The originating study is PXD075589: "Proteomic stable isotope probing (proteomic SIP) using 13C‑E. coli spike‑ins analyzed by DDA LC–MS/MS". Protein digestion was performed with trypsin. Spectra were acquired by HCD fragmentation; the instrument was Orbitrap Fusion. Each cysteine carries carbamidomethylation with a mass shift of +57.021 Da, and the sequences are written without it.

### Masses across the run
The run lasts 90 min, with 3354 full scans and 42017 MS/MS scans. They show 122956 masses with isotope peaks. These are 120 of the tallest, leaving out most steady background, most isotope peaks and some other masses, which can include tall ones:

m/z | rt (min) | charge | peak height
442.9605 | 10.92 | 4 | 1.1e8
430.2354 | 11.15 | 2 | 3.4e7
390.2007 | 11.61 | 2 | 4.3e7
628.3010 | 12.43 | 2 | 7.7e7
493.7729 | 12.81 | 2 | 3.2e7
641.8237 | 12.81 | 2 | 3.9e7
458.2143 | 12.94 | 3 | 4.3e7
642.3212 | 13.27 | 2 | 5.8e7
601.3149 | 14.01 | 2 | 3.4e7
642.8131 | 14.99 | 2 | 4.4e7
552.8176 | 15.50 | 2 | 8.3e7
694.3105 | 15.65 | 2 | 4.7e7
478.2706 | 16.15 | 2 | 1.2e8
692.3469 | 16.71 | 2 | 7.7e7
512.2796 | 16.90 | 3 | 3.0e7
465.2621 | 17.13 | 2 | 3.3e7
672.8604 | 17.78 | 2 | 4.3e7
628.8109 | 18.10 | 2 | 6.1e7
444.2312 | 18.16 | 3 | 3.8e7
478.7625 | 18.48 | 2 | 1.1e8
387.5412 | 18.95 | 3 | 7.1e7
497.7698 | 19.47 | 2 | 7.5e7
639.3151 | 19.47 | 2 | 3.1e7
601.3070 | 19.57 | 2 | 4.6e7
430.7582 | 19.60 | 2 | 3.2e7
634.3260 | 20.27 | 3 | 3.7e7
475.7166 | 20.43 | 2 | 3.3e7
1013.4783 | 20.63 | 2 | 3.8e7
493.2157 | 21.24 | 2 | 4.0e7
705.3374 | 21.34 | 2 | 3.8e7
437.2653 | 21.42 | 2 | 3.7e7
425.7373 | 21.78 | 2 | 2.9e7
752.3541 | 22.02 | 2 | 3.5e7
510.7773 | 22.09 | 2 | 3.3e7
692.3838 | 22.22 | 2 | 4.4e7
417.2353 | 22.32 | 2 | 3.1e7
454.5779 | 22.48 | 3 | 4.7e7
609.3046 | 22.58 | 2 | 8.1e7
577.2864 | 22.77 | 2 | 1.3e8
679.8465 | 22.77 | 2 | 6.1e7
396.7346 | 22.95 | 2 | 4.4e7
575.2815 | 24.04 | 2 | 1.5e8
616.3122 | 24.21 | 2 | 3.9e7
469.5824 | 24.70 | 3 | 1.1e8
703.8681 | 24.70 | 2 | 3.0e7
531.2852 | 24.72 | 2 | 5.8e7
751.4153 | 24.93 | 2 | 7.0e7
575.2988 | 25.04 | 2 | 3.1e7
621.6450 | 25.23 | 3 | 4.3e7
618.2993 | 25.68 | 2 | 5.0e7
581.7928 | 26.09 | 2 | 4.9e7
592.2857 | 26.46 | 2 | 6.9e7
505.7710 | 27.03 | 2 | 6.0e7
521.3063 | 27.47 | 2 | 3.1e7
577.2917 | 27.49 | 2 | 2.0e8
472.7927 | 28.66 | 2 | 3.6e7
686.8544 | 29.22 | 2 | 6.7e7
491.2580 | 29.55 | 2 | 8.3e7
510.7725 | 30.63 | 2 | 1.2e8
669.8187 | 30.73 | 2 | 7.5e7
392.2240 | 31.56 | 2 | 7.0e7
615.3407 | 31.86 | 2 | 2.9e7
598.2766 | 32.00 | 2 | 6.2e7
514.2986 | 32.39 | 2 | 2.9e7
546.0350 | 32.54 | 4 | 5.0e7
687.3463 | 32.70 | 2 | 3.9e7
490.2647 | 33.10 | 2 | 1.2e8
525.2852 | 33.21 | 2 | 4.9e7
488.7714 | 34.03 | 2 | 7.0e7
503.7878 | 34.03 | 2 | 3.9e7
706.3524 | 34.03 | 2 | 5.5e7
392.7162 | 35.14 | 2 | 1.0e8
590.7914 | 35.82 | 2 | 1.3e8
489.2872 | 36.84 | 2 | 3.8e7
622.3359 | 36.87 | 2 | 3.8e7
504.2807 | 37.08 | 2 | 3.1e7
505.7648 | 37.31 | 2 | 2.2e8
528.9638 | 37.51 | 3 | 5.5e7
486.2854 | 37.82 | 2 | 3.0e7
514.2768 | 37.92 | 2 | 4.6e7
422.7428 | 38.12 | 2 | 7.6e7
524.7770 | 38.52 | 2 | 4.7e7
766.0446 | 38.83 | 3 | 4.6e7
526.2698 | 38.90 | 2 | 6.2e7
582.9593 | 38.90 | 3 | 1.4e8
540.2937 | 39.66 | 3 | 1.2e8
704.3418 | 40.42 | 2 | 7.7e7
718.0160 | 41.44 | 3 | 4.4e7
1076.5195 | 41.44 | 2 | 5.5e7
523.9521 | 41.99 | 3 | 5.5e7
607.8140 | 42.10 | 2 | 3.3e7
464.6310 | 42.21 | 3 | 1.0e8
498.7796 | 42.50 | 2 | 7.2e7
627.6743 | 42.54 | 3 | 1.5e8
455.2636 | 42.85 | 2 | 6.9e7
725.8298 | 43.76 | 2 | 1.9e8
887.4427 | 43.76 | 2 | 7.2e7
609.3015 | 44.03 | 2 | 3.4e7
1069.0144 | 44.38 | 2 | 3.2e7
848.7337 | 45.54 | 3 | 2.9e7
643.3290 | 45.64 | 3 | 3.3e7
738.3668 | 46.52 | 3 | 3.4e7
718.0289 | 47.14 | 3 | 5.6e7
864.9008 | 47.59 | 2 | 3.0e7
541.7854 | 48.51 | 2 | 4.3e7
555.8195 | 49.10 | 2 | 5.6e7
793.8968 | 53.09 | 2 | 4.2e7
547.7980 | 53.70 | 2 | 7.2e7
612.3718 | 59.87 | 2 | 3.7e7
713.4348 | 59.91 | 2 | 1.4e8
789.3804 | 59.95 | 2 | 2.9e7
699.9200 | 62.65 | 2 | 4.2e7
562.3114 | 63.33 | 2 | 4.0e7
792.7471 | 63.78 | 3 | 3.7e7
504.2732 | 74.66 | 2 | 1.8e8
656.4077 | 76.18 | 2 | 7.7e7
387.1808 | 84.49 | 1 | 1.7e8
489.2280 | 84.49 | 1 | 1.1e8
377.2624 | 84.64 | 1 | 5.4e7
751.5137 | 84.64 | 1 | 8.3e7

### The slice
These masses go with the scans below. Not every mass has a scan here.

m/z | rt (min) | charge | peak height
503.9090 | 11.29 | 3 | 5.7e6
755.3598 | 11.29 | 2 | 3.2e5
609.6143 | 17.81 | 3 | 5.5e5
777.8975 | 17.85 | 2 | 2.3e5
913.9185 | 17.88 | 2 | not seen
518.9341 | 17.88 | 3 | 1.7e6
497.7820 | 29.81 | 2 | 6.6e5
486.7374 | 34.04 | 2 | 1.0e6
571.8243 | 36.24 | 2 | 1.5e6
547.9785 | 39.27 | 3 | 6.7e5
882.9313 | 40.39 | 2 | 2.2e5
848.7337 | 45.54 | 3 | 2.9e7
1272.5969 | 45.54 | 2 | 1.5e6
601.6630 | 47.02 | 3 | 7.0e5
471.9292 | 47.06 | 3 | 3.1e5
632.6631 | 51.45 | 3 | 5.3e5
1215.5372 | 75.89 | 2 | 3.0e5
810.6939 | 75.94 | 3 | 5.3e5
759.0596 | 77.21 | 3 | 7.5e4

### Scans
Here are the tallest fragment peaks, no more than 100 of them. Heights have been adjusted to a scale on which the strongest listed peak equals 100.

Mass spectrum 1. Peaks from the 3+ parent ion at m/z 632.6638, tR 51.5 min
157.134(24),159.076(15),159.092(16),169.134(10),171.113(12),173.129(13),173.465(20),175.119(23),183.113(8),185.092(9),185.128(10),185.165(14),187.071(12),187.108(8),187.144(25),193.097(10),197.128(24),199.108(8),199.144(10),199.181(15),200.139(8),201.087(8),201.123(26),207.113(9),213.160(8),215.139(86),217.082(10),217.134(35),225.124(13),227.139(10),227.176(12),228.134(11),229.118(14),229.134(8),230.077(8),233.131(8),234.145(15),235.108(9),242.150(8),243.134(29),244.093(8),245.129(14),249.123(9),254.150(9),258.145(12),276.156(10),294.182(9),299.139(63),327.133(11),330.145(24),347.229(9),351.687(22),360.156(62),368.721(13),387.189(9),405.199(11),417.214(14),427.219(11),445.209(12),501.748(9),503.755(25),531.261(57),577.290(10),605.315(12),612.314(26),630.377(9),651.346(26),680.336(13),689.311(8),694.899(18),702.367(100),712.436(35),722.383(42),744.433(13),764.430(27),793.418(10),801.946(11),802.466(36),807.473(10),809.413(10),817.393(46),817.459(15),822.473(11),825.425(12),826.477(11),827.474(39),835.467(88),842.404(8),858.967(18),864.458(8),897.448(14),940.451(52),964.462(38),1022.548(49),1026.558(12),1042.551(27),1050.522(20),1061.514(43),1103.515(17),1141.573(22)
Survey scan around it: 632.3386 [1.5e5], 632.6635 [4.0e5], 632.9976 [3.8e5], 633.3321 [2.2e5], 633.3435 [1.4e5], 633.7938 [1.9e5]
Suggested sequence: IGLHTELAPFDPTVEEK
Estimated probability: 99%
Other contenders: n/a
What each peak is: b2 (171.113); y2-H2O (258.145); y2 (276.156); y6(2+) (351.687); PFD internal (360.156); y3-H2O (387.189); y3 (405.199); PTVE internal (427.219); y9(2+) (531.261); y5 (605.315); b6 (651.346); y6 (702.367); b7 (764.430); a8 (807.473); y7 (817.393); b8-H2O (817.459); b8 (835.467); y8 (964.462); y9 (1061.514)

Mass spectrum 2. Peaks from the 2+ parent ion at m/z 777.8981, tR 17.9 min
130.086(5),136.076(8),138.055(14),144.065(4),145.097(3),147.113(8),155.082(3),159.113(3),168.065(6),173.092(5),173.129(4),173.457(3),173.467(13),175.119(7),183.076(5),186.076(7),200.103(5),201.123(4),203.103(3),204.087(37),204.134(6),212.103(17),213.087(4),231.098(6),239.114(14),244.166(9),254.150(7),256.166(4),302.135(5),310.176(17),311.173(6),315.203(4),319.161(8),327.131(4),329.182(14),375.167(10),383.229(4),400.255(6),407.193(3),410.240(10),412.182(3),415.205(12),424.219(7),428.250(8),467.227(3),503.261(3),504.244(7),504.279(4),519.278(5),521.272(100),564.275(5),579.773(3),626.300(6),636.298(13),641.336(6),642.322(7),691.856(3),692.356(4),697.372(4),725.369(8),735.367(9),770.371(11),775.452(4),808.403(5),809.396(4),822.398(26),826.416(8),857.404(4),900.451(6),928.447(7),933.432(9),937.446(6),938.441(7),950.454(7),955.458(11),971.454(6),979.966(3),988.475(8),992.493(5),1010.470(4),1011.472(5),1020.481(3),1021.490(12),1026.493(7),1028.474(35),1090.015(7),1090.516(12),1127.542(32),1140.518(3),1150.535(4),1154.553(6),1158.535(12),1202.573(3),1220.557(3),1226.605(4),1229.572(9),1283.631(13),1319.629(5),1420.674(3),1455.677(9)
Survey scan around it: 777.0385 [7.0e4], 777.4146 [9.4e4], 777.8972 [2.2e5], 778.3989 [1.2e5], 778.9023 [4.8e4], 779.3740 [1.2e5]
Suggested sequence: ATVGVVGNSEHSLER
Estimated probability: 99%
Other contenders: n/a
What each peak is: a2 (145.097); b2-H2O (155.082); b2 (173.092); y1 (175.119); a3 (244.166); b3-H2O (254.150); VGV internal (256.166); b4-H2O (311.173); b4 (329.182); a5 (400.255); b5-H2O (410.240); b5 (428.250); EHSL internal (467.227); y4 (504.279); y10(2+) (564.275); y5 (641.336); y12(2+) (642.322); y13(2+) (691.856); y13(2+) isotope (692.356); y6 (770.371); y7 (857.404); y8 (971.454); y9-H2O (1010.470); y9-H2O isotope (1011.472); y9 (1028.474); y10 (1127.542); y11 (1226.605); y12 (1283.631)

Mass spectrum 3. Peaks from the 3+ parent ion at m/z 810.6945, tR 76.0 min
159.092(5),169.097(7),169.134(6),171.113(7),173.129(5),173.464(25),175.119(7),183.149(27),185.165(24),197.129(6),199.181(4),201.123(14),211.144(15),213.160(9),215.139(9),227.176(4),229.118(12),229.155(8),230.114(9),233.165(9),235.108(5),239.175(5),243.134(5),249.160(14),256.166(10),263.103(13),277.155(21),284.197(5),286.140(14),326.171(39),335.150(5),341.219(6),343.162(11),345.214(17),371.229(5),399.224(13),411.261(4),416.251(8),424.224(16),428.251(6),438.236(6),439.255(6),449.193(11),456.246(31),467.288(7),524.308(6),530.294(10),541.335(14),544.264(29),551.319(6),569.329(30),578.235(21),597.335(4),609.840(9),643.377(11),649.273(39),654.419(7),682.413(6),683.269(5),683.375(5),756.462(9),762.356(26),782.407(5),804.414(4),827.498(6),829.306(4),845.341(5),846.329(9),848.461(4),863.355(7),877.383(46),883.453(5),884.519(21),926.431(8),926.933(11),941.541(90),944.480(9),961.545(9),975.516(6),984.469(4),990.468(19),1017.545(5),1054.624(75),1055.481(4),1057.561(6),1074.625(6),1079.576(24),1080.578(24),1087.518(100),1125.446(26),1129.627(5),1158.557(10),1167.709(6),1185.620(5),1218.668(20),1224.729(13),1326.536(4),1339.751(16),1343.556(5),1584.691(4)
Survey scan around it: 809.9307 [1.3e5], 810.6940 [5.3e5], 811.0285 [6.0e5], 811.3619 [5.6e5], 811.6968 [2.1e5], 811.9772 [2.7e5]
Suggested sequence: ELNDNGGYFDFAPLDLAENCR
Estimated probability: 99%
Other contenders: n/a
What each peak is: y1 (175.119); a2 (215.139); b2 (243.134); PLD internal (326.171); y2 (335.150); LND internal (343.162); PLDL internal (439.255); y3 (449.193); y9(2+) (544.264); y4 (578.235); y5 (649.273); b7-NH3 (683.269); y6 (762.356); b8-H2O (845.341); b8-NH3 (846.329); b8 (863.355); y7 (877.383); y8 (990.468); y9 (1087.518); b10 (1125.446); y10 (1158.557); b12-NH3 (1326.536); b12 (1343.556)

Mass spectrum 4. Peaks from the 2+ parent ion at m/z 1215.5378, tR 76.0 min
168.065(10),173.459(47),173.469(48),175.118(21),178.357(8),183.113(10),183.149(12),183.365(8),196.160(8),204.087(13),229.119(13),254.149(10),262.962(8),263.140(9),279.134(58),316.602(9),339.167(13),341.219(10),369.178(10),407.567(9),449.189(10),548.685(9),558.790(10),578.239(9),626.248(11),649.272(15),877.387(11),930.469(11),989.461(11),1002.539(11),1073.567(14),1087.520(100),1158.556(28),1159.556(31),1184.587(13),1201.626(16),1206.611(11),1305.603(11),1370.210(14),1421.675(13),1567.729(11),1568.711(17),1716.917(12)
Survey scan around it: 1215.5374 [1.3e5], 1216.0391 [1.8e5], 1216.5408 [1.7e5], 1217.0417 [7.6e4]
The same neutral mass as scan 3, at another charge and at about the same time. Shared peaks include scan 3's y1, y3, y4, y5, y7, y9 and y10.
Suggested sequence: ELNDNGGYFDFAPLDLAENCR
Estimated probability: 90%
Other contenders: n/a
What each peak is: y1 (175.118); b3-H2O (339.167); y3 (449.189); y4 (578.239); b6-NH3 (626.248); y5 (649.272); y7 (877.387); y9 (1087.520); y10 (1158.556); y10 isotope (1159.556); y11 (1305.603); y13 (1567.729)

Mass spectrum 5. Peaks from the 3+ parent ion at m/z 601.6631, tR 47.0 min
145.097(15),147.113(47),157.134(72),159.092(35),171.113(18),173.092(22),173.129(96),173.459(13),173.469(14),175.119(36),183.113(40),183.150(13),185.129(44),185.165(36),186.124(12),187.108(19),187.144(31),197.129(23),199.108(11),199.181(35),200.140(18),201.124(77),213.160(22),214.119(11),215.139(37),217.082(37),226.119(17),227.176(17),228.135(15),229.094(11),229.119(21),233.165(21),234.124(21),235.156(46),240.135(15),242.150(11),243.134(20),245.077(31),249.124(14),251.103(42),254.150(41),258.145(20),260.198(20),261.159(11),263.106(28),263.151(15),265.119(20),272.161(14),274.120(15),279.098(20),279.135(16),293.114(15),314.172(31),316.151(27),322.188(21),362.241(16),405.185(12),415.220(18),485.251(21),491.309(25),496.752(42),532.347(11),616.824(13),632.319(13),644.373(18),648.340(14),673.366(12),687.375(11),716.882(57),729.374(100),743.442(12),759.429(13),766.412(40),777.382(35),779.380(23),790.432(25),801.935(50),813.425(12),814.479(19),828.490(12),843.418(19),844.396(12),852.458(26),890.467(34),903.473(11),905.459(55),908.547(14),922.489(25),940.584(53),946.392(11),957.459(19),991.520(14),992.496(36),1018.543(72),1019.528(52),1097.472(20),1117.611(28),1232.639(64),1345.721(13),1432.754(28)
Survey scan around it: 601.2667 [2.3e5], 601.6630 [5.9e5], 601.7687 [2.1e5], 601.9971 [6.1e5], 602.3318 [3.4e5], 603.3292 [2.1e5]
Suggested sequence: VTAVSIDVIDEEGLSKK
Estimated probability: 99%
Other contenders: n/a
What each peak is: y1 (147.113); a2 (173.129); b2-H2O (183.113); b2 (201.124); AVS-H2O internal (240.135); b3-H2O (254.150); AVS internal (258.145); b3 (272.161); SID internal (316.151); y3 (362.241); VSID internal (415.220); y5 (532.347); y11(2+) (616.824); y12(2+) (673.366); y13(2+) (716.882); y14(2+) (766.412); y7 (790.432); y15(2+) (801.935); y16(2+) (852.458); y8 (905.459); y9 (1018.543); y10 (1117.611); y11 (1232.639); y12 (1345.721); y13 (1432.754)

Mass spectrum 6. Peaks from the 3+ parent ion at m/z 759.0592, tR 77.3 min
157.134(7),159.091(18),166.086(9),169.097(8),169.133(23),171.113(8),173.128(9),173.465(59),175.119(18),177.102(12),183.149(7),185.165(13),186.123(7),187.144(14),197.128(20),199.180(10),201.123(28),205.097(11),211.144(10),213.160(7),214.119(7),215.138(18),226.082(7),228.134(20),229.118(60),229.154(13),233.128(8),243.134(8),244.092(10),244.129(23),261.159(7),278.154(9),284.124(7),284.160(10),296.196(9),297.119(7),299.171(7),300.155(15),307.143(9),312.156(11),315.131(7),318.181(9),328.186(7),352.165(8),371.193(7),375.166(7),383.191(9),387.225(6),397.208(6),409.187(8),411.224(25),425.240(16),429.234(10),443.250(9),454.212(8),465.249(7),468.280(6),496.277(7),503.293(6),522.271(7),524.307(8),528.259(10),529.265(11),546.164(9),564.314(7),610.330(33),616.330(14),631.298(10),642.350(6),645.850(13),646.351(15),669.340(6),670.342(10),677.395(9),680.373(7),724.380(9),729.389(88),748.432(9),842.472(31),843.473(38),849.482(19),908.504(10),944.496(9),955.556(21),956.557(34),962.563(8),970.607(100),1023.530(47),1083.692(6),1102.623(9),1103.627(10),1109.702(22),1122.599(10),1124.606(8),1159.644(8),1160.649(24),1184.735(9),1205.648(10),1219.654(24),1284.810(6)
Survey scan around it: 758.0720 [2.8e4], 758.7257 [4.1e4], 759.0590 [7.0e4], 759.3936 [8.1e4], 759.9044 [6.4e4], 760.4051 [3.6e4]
Suggested sequence: APTVDAEGNTLNELTALEFLR via the M+1 peak
Estimated probability: 90%
Other contenders: n/a
What each peak is: b2 (169.097); y1 (175.119); y7(2+) (425.240); y4 (564.314); y5 (677.395); y6 (748.432); y7 (849.482); y8 (962.563); y10 (1205.648)

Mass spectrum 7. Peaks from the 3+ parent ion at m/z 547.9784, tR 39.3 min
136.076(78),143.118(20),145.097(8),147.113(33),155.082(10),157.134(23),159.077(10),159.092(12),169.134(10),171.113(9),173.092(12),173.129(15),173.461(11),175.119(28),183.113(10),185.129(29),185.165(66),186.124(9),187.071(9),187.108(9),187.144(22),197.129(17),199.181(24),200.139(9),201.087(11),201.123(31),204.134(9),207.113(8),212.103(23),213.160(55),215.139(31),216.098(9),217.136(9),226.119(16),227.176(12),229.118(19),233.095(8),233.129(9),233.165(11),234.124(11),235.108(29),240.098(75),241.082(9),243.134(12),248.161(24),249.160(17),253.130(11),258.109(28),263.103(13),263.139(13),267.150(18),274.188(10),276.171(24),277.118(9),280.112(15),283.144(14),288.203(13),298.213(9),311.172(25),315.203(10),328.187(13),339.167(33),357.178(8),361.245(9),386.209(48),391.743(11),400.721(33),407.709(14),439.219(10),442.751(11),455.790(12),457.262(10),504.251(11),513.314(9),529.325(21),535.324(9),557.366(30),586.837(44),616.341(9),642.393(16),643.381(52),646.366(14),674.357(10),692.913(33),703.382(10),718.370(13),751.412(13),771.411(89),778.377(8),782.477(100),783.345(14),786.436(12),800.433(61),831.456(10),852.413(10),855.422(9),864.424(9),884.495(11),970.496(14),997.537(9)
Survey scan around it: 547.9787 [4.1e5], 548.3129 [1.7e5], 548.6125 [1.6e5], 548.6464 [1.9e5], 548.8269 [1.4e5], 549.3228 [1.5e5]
Suggested sequence: EQVIDFKPQPVITK
Estimated probability: 99%
Other contenders: n/a
What each peak is: y1 (147.113); b2-H2O (240.098); b2-NH3 (241.082); y2 (248.161); b2 (258.109); VID internal (328.187); b3-H2O (339.167); b3 (357.178); y3 (361.245); y7(2+) (391.743); y8(2+) (455.790); y9(2+) (529.325); PQPVI internal (535.324); y5 (557.366); y10(2+) (586.837); y11(2+) (643.381); y12(2+) (692.913); y7 (782.477)

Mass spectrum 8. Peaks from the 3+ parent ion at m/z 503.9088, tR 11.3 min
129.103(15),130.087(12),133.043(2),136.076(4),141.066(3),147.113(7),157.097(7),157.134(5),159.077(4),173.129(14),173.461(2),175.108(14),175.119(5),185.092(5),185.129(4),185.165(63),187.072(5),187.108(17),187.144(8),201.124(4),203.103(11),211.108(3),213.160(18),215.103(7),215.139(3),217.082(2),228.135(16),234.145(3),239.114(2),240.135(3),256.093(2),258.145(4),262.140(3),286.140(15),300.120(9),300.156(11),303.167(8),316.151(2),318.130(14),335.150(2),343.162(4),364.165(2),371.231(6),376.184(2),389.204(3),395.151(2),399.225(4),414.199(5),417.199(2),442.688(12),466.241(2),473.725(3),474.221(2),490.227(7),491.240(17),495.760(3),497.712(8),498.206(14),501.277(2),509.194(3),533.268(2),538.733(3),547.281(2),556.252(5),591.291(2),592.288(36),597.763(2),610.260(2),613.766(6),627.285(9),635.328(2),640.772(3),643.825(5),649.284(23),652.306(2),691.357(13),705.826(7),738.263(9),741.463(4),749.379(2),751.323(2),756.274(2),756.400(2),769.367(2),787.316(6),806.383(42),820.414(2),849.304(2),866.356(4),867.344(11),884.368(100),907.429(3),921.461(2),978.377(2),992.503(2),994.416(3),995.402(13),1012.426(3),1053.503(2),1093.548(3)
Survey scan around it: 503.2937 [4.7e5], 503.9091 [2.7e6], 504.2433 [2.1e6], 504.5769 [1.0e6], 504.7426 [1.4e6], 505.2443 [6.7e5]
Suggested sequence: VLADVQPCHNNDK
Estimated probability: 99%
Other contenders: n/a
What each peak is: y1-H2O (129.103); y1-NH3 (130.087); immonium C(cam) (133.043); y1 (147.113); LA-CO internal (157.134); AD-CO internal (159.077); LA internal (185.129); a2 (185.165); AD internal (187.072); DV-CO internal (187.108); b2 (213.160); DV internal (215.103); VQ internal (228.135); y2 (262.140); ADV internal (286.140); LAD internal (300.156); DVQ internal (343.162); a4 (371.231); y3 (376.184); PCH internal (395.151); b4 (399.225); ADVQ internal (414.199); y7(2+) (442.688); y4 (490.227); y8-H2O(2+) (497.712); y8-NH3(2+) (498.206); PCHN internal (509.194); y9(2+) (556.252); y5-NH3 (610.260); y10(2+) (613.766); y5 (627.285); y11-NH3(2+) (640.772); y11(2+) (649.284); y12(2+) (705.826); PCHNND internal (738.263); y6 (787.316); y7-H2O (866.356); y7-NH3 (867.344); y7 (884.368); y8-H2O (994.416); y8-NH3 (995.402); y8 (1012.426)

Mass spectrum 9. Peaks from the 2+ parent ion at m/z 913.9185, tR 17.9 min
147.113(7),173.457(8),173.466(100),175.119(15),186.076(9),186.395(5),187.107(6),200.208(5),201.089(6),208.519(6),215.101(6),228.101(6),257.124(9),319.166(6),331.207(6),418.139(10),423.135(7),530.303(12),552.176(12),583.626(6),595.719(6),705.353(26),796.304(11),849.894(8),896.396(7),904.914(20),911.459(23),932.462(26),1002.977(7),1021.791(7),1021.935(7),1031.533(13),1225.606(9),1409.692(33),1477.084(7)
Suggested sequence: EAGCPSGHVCEIQAGVR
Estimated probability: 99%
Other contenders: n/a
What each peak is: y1 (175.119); b2 (201.089); QAG internal (257.124); y3 (331.207); b4 (418.139); y5 (530.303); y13(2+) (705.353); b8 (796.304); parent-H2O(2+) (904.914); y8 (932.462); y9 (1031.533); y11 (1225.606); y13 (1409.692)

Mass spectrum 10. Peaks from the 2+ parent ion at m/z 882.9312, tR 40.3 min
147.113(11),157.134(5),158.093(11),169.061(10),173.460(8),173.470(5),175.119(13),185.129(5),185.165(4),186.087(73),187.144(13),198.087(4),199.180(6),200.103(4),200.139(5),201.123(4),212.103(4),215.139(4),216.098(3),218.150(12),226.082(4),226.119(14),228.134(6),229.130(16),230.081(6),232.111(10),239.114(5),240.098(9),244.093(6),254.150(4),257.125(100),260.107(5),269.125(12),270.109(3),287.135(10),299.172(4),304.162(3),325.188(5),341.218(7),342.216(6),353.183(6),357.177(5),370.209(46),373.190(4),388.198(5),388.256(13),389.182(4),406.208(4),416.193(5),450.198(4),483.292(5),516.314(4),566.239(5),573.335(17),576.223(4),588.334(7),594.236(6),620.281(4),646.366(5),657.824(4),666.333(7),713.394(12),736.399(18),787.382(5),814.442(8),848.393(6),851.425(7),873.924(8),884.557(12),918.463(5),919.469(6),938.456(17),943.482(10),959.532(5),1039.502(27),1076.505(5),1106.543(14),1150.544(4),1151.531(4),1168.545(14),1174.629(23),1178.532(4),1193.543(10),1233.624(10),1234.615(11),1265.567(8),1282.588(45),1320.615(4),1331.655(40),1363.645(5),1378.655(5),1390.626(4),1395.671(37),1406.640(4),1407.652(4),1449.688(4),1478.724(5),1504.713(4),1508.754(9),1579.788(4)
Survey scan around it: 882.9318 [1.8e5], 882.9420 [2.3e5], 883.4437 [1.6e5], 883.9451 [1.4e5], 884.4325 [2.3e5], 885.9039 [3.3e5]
Suggested sequence: QGTFPQYETPQAIER
Estimated probability: 99%
Other contenders: n/a
What each peak is: a2 (158.093); b2-NH3 (169.061); y1 (175.119); b2 (186.087); b3-H2O (269.125); b3-NH3 (270.109); b3 (287.135); y2 (304.162); FPQ internal (373.190); PQY internal (389.182); b4-H2O (416.193); y11-NH3(2+) (657.824); y11(2+) (666.333); y6 (713.394); y7 (814.442); parent-H2O(2+) (873.924); y8 (943.482); y9 (1106.543); y10 (1234.615); y11 (1331.655); y12 (1478.724); y13 (1579.788)
Likely interfering peptide: NAAIINETSDYGQGLAK [z=2] - y1 (147.113); y2 (218.150); b3 (257.125); b4 (370.209); y4 (388.256); b5 (483.292); y5 (516.314); y6 (573.335); y7 (736.399); y8 (851.425); y9 (938.456); y10 (1039.502); y11 (1168.545); y12 (1282.588); y13 (1395.671); y14 (1508.754)

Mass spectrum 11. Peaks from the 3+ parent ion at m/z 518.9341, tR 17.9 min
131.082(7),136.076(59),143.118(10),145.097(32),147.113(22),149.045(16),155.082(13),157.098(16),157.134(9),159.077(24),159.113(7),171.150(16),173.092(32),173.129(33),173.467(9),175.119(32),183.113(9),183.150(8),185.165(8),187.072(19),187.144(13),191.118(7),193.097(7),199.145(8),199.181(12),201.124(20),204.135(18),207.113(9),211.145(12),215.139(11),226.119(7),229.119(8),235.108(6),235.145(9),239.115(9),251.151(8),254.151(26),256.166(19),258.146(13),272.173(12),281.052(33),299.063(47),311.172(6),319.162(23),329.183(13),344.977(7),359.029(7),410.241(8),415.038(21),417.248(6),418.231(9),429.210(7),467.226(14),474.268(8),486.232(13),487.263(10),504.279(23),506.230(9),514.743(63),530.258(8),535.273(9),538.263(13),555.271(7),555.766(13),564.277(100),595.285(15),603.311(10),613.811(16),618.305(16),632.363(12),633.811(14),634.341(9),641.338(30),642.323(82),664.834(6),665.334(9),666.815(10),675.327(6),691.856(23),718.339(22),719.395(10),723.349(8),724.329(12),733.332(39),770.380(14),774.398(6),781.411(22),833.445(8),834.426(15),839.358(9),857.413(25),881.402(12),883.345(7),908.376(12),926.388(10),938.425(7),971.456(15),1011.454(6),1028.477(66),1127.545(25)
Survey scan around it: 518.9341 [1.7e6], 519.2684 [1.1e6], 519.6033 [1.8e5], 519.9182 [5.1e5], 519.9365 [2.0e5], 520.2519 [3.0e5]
Same neutral mass as scan 2, in a different charge state and at about the same time. The peaks in common include scan 2's y6, y7, y8, y9, y10, y10(2+), y12(2+) and y13(2+).
Suggested sequence: ATVGVVGNSEHSLER
Estimated probability: 99%
Other contenders: n/a
What each peak is: a2 (145.097); b2-H2O (155.082); VG internal (157.098); VV-CO internal (171.150); b2 (173.092); TV-CO internal (173.129); y1 (175.119); TV-H2O internal (183.113); VV internal (199.145); TV internal (201.124); b3-H2O (254.151); VGV internal (256.166); TVG internal (258.146); b4-H2O (311.172); b4 (329.183); b5-H2O (410.241); y3 (417.248); y7(2+) (429.210); EHSL internal (467.226); y8(2+) (486.232); y4 (504.279); y9-NH3(2+) (506.230); y9(2+) (514.743); y10-H2O(2+) (555.271); y10-NH3(2+) (555.766); y10(2+) (564.277); y11(2+) (613.811); y12-NH3(2+) (633.811); y5 (641.338); y12(2+) (642.323); y13(2+) (691.856); y6 (770.380); y7 (857.413); y8 (971.456); y9-NH3 (1011.454); y9 (1028.477); y10 (1127.545)

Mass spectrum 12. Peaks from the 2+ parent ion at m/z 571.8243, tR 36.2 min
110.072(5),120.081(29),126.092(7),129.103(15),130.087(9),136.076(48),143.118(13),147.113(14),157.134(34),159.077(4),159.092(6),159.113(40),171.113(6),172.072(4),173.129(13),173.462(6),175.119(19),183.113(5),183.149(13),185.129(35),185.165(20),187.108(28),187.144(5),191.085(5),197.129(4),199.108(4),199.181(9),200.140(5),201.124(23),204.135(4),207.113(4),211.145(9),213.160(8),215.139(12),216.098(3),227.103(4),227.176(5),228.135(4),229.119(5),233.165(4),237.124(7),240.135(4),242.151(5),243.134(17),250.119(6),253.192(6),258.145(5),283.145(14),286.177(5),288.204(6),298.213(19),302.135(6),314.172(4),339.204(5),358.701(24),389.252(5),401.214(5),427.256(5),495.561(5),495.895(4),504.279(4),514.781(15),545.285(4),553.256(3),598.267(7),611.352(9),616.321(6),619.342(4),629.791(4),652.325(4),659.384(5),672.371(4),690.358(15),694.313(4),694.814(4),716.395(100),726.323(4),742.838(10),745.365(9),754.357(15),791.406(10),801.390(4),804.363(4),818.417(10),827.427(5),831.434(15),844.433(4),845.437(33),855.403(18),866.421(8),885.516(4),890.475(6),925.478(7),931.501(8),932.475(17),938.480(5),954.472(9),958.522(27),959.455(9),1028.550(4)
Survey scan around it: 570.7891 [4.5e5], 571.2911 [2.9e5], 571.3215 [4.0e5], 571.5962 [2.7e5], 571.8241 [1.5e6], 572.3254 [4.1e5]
Suggested sequence: ALLEPTETLR
Estimated probability: 99%
Other contenders: n/a
What each peak is: a2 (157.134); y1 (175.119); b2 (185.129); y2 (288.204); b3 (298.213); y6(2+) (358.701); y3 (389.252); b4 (427.256); y5 (619.342); y6 (716.395); y7-H2O (827.427); y7 (845.437); y8 (958.522)
Likely interfering peptide: SVVTGVEM[Oxidation]FR [z=2] - b2 (187.108); b3 (286.177); y4 (598.267); y6 (754.357); y7 (855.403); y8 (954.472)

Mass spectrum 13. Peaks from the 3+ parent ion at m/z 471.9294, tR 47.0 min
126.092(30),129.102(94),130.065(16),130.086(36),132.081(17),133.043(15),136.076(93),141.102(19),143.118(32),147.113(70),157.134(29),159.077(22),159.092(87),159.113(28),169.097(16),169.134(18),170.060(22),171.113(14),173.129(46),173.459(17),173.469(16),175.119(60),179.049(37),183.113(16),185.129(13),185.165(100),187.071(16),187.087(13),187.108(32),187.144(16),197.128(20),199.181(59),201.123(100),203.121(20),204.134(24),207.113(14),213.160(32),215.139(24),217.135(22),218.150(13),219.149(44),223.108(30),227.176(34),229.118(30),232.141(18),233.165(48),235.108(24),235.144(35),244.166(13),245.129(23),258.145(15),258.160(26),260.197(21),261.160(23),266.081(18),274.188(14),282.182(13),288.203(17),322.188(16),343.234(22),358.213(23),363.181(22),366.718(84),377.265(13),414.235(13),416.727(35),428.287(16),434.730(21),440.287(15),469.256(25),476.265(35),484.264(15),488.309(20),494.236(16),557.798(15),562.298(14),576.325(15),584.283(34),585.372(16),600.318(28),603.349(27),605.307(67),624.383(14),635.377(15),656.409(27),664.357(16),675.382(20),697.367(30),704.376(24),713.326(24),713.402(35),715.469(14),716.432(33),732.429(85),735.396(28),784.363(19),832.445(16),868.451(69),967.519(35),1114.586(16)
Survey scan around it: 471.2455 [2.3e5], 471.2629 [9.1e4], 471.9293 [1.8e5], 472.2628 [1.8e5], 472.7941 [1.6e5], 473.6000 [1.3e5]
Suggested sequence: VSLFVDEGHGLIK
Estimated probability: 90%
Other contenders: n/a
What each peak is: y1-H2O (129.102); y1-NH3 (130.086); y1 (147.113); a2 (159.113); b2-H2O (169.097); b2 (187.108); y3(2+) (187.144); y2 (260.197); b3-H2O (282.182); y8(2+) (434.730); y9(2+) (484.264); y10(2+) (557.798); y6 (624.383); y8 (868.451); y9 (967.519); y10 (1114.586)

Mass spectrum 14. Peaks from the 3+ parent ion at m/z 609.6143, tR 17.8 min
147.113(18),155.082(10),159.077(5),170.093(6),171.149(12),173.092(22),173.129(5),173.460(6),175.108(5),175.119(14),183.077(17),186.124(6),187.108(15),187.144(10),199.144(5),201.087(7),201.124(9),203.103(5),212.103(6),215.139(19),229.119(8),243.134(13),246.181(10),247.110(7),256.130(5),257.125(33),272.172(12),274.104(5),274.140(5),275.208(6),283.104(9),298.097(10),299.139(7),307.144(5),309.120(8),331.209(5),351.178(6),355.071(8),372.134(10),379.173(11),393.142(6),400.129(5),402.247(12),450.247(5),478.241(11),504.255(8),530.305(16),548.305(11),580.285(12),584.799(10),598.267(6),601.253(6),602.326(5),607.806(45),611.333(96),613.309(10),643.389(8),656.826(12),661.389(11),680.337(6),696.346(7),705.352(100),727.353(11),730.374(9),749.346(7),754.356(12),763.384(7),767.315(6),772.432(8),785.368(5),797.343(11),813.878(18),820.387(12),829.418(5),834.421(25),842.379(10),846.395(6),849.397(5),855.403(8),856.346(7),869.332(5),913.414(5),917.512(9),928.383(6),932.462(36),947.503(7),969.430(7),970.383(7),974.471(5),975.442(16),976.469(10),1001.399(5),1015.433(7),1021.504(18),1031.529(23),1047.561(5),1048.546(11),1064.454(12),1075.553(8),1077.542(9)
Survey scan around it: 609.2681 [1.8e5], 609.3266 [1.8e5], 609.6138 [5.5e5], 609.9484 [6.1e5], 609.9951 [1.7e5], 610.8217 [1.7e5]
Same neutral mass as scan 9, at another charge and at about the same time. Recurring here: scan 9's b2, y1, y3, y5, y8, y9 and y13(2+).
Suggested sequence: EAGCPSGHVCEIQAGVR
Estimated probability: 99%
Other contenders: n/a
What each peak is: a2 (173.092); y1 (175.119); b2-H2O (183.077); b2 (201.087); QAG internal (257.125); y3 (331.209); PSGH internal (379.173); b4-H2O (400.129); y4 (402.247); PSGHV internal (478.241); y5 (530.305); y10(2+) (584.799); y11(2+) (613.309); y6 (643.389); y12(2+) (656.826); y13-H2O(2+) (696.346); y13(2+) (705.352); y7 (772.432); y14(2+) (785.368); y15(2+) (813.878); y16(2+) (849.397); y8 (932.462); y9 (1031.529)

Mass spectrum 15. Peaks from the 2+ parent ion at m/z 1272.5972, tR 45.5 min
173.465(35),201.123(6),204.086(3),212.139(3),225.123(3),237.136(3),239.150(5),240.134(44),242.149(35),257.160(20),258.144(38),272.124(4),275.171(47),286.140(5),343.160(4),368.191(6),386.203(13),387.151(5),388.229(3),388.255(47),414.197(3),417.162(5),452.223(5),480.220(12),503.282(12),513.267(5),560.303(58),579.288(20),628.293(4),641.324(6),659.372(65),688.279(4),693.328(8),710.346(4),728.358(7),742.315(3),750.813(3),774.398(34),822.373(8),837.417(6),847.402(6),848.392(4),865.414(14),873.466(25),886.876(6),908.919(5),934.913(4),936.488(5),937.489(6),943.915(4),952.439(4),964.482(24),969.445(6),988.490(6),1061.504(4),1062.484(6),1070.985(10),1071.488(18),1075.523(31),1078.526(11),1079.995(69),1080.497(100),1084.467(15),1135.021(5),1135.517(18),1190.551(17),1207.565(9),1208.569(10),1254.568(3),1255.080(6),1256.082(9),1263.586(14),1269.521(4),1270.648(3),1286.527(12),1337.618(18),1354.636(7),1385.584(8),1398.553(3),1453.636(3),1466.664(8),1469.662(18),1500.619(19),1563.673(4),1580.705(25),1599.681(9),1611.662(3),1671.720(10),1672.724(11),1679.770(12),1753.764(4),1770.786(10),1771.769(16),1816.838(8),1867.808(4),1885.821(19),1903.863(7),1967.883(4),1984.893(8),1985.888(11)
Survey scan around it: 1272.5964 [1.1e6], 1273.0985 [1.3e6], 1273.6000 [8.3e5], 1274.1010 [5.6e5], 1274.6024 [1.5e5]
Suggested sequence: GSLQPGTSHVNEFDSDVDVGDLQK
Estimated probability: 99%
Other contenders: n/a
What each peak is: SL internal (201.123); HV internal (237.136); b3-H2O (240.134); LQ internal (242.149); y2-H2O (257.160); b3 (258.144); DVG internal (272.124); y2 (275.171); GDL internal (286.140); VNE internal (343.160); b4-H2O (368.191); b4 (386.203); DVGD internal (387.151); y3 (388.255); GDLQ internal (414.197); DSDV internal (417.162); HVNE internal (480.220); y4 (503.282); y5 (560.303); PGTSHV internal (579.288); b7 (641.324); y6 (659.372); b8-H2O (710.346); b8 (728.358); y7 (774.398); a9 (837.417); b9-H2O (847.402); b9-NH3 (848.392); b9 (865.414); y8 (873.466); y16(2+) (908.919); a10 (936.488); y17-NH3(2+) (943.915); y17(2+) (952.439); b10 (964.482); y9 (988.490); b11-NH3 (1061.504); y20-H2O(2+) (1070.985); y20-NH3(2+) (1071.488); y10 (1075.523); b11 (1078.526); y20(2+) (1079.995); y20(2+) isotope (1080.497); y21-H2O(2+) (1135.021); b22(2+) (1135.517); y11 (1190.551); b12 (1207.565); b12 isotope (1208.569); parent-H2O(2+) (1263.586); y12 (1337.618); b13 (1354.636); y13 (1466.664); b14 (1469.662); y14-NH3 (1563.673); y14 (1580.705); b16 (1671.720); b16 isotope (1672.724); y15 (1679.770); b17-NH3 (1753.764); b17 (1770.786); y16 (1816.838); b18-H2O (1867.808); b18 (1885.821); y17 (1903.863); b19 (1984.893); b19 isotope (1985.888)

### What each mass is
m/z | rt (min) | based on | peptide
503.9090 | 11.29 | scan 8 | VLADVQPCHNNDK
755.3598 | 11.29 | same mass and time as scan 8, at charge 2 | VLADVQPCHNNDK
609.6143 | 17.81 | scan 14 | EAGCPSGHVCEIQAGVR
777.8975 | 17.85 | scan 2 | ATVGVVGNSEHSLER
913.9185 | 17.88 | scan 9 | EAGCPSGHVCEIQAGVR
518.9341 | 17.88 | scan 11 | ATVGVVGNSEHSLER
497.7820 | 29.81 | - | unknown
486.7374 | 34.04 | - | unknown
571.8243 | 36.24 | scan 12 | ALLEPTETLR
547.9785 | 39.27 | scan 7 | EQVIDFKPQPVITK
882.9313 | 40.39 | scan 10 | QGTFPQYETPQAIER
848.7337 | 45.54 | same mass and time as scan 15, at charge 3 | GSLQPGTSHVNEFDSDVDVGDLQK
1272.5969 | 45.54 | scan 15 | GSLQPGTSHVNEFDSDVDVGDLQK
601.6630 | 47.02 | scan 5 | VTAVSIDVIDEEGLSKK
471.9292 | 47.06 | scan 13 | VSLFVDEGHGLIK
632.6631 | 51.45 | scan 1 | IGLHTELAPFDPTVEEK
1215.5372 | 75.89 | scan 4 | ELNDNGGYFDFAPLDLAENCR
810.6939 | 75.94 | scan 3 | ELNDNGGYFDFAPLDLAENCR
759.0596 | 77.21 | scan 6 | APTVDAEGNTLNELTALEFLR via the M+1 peak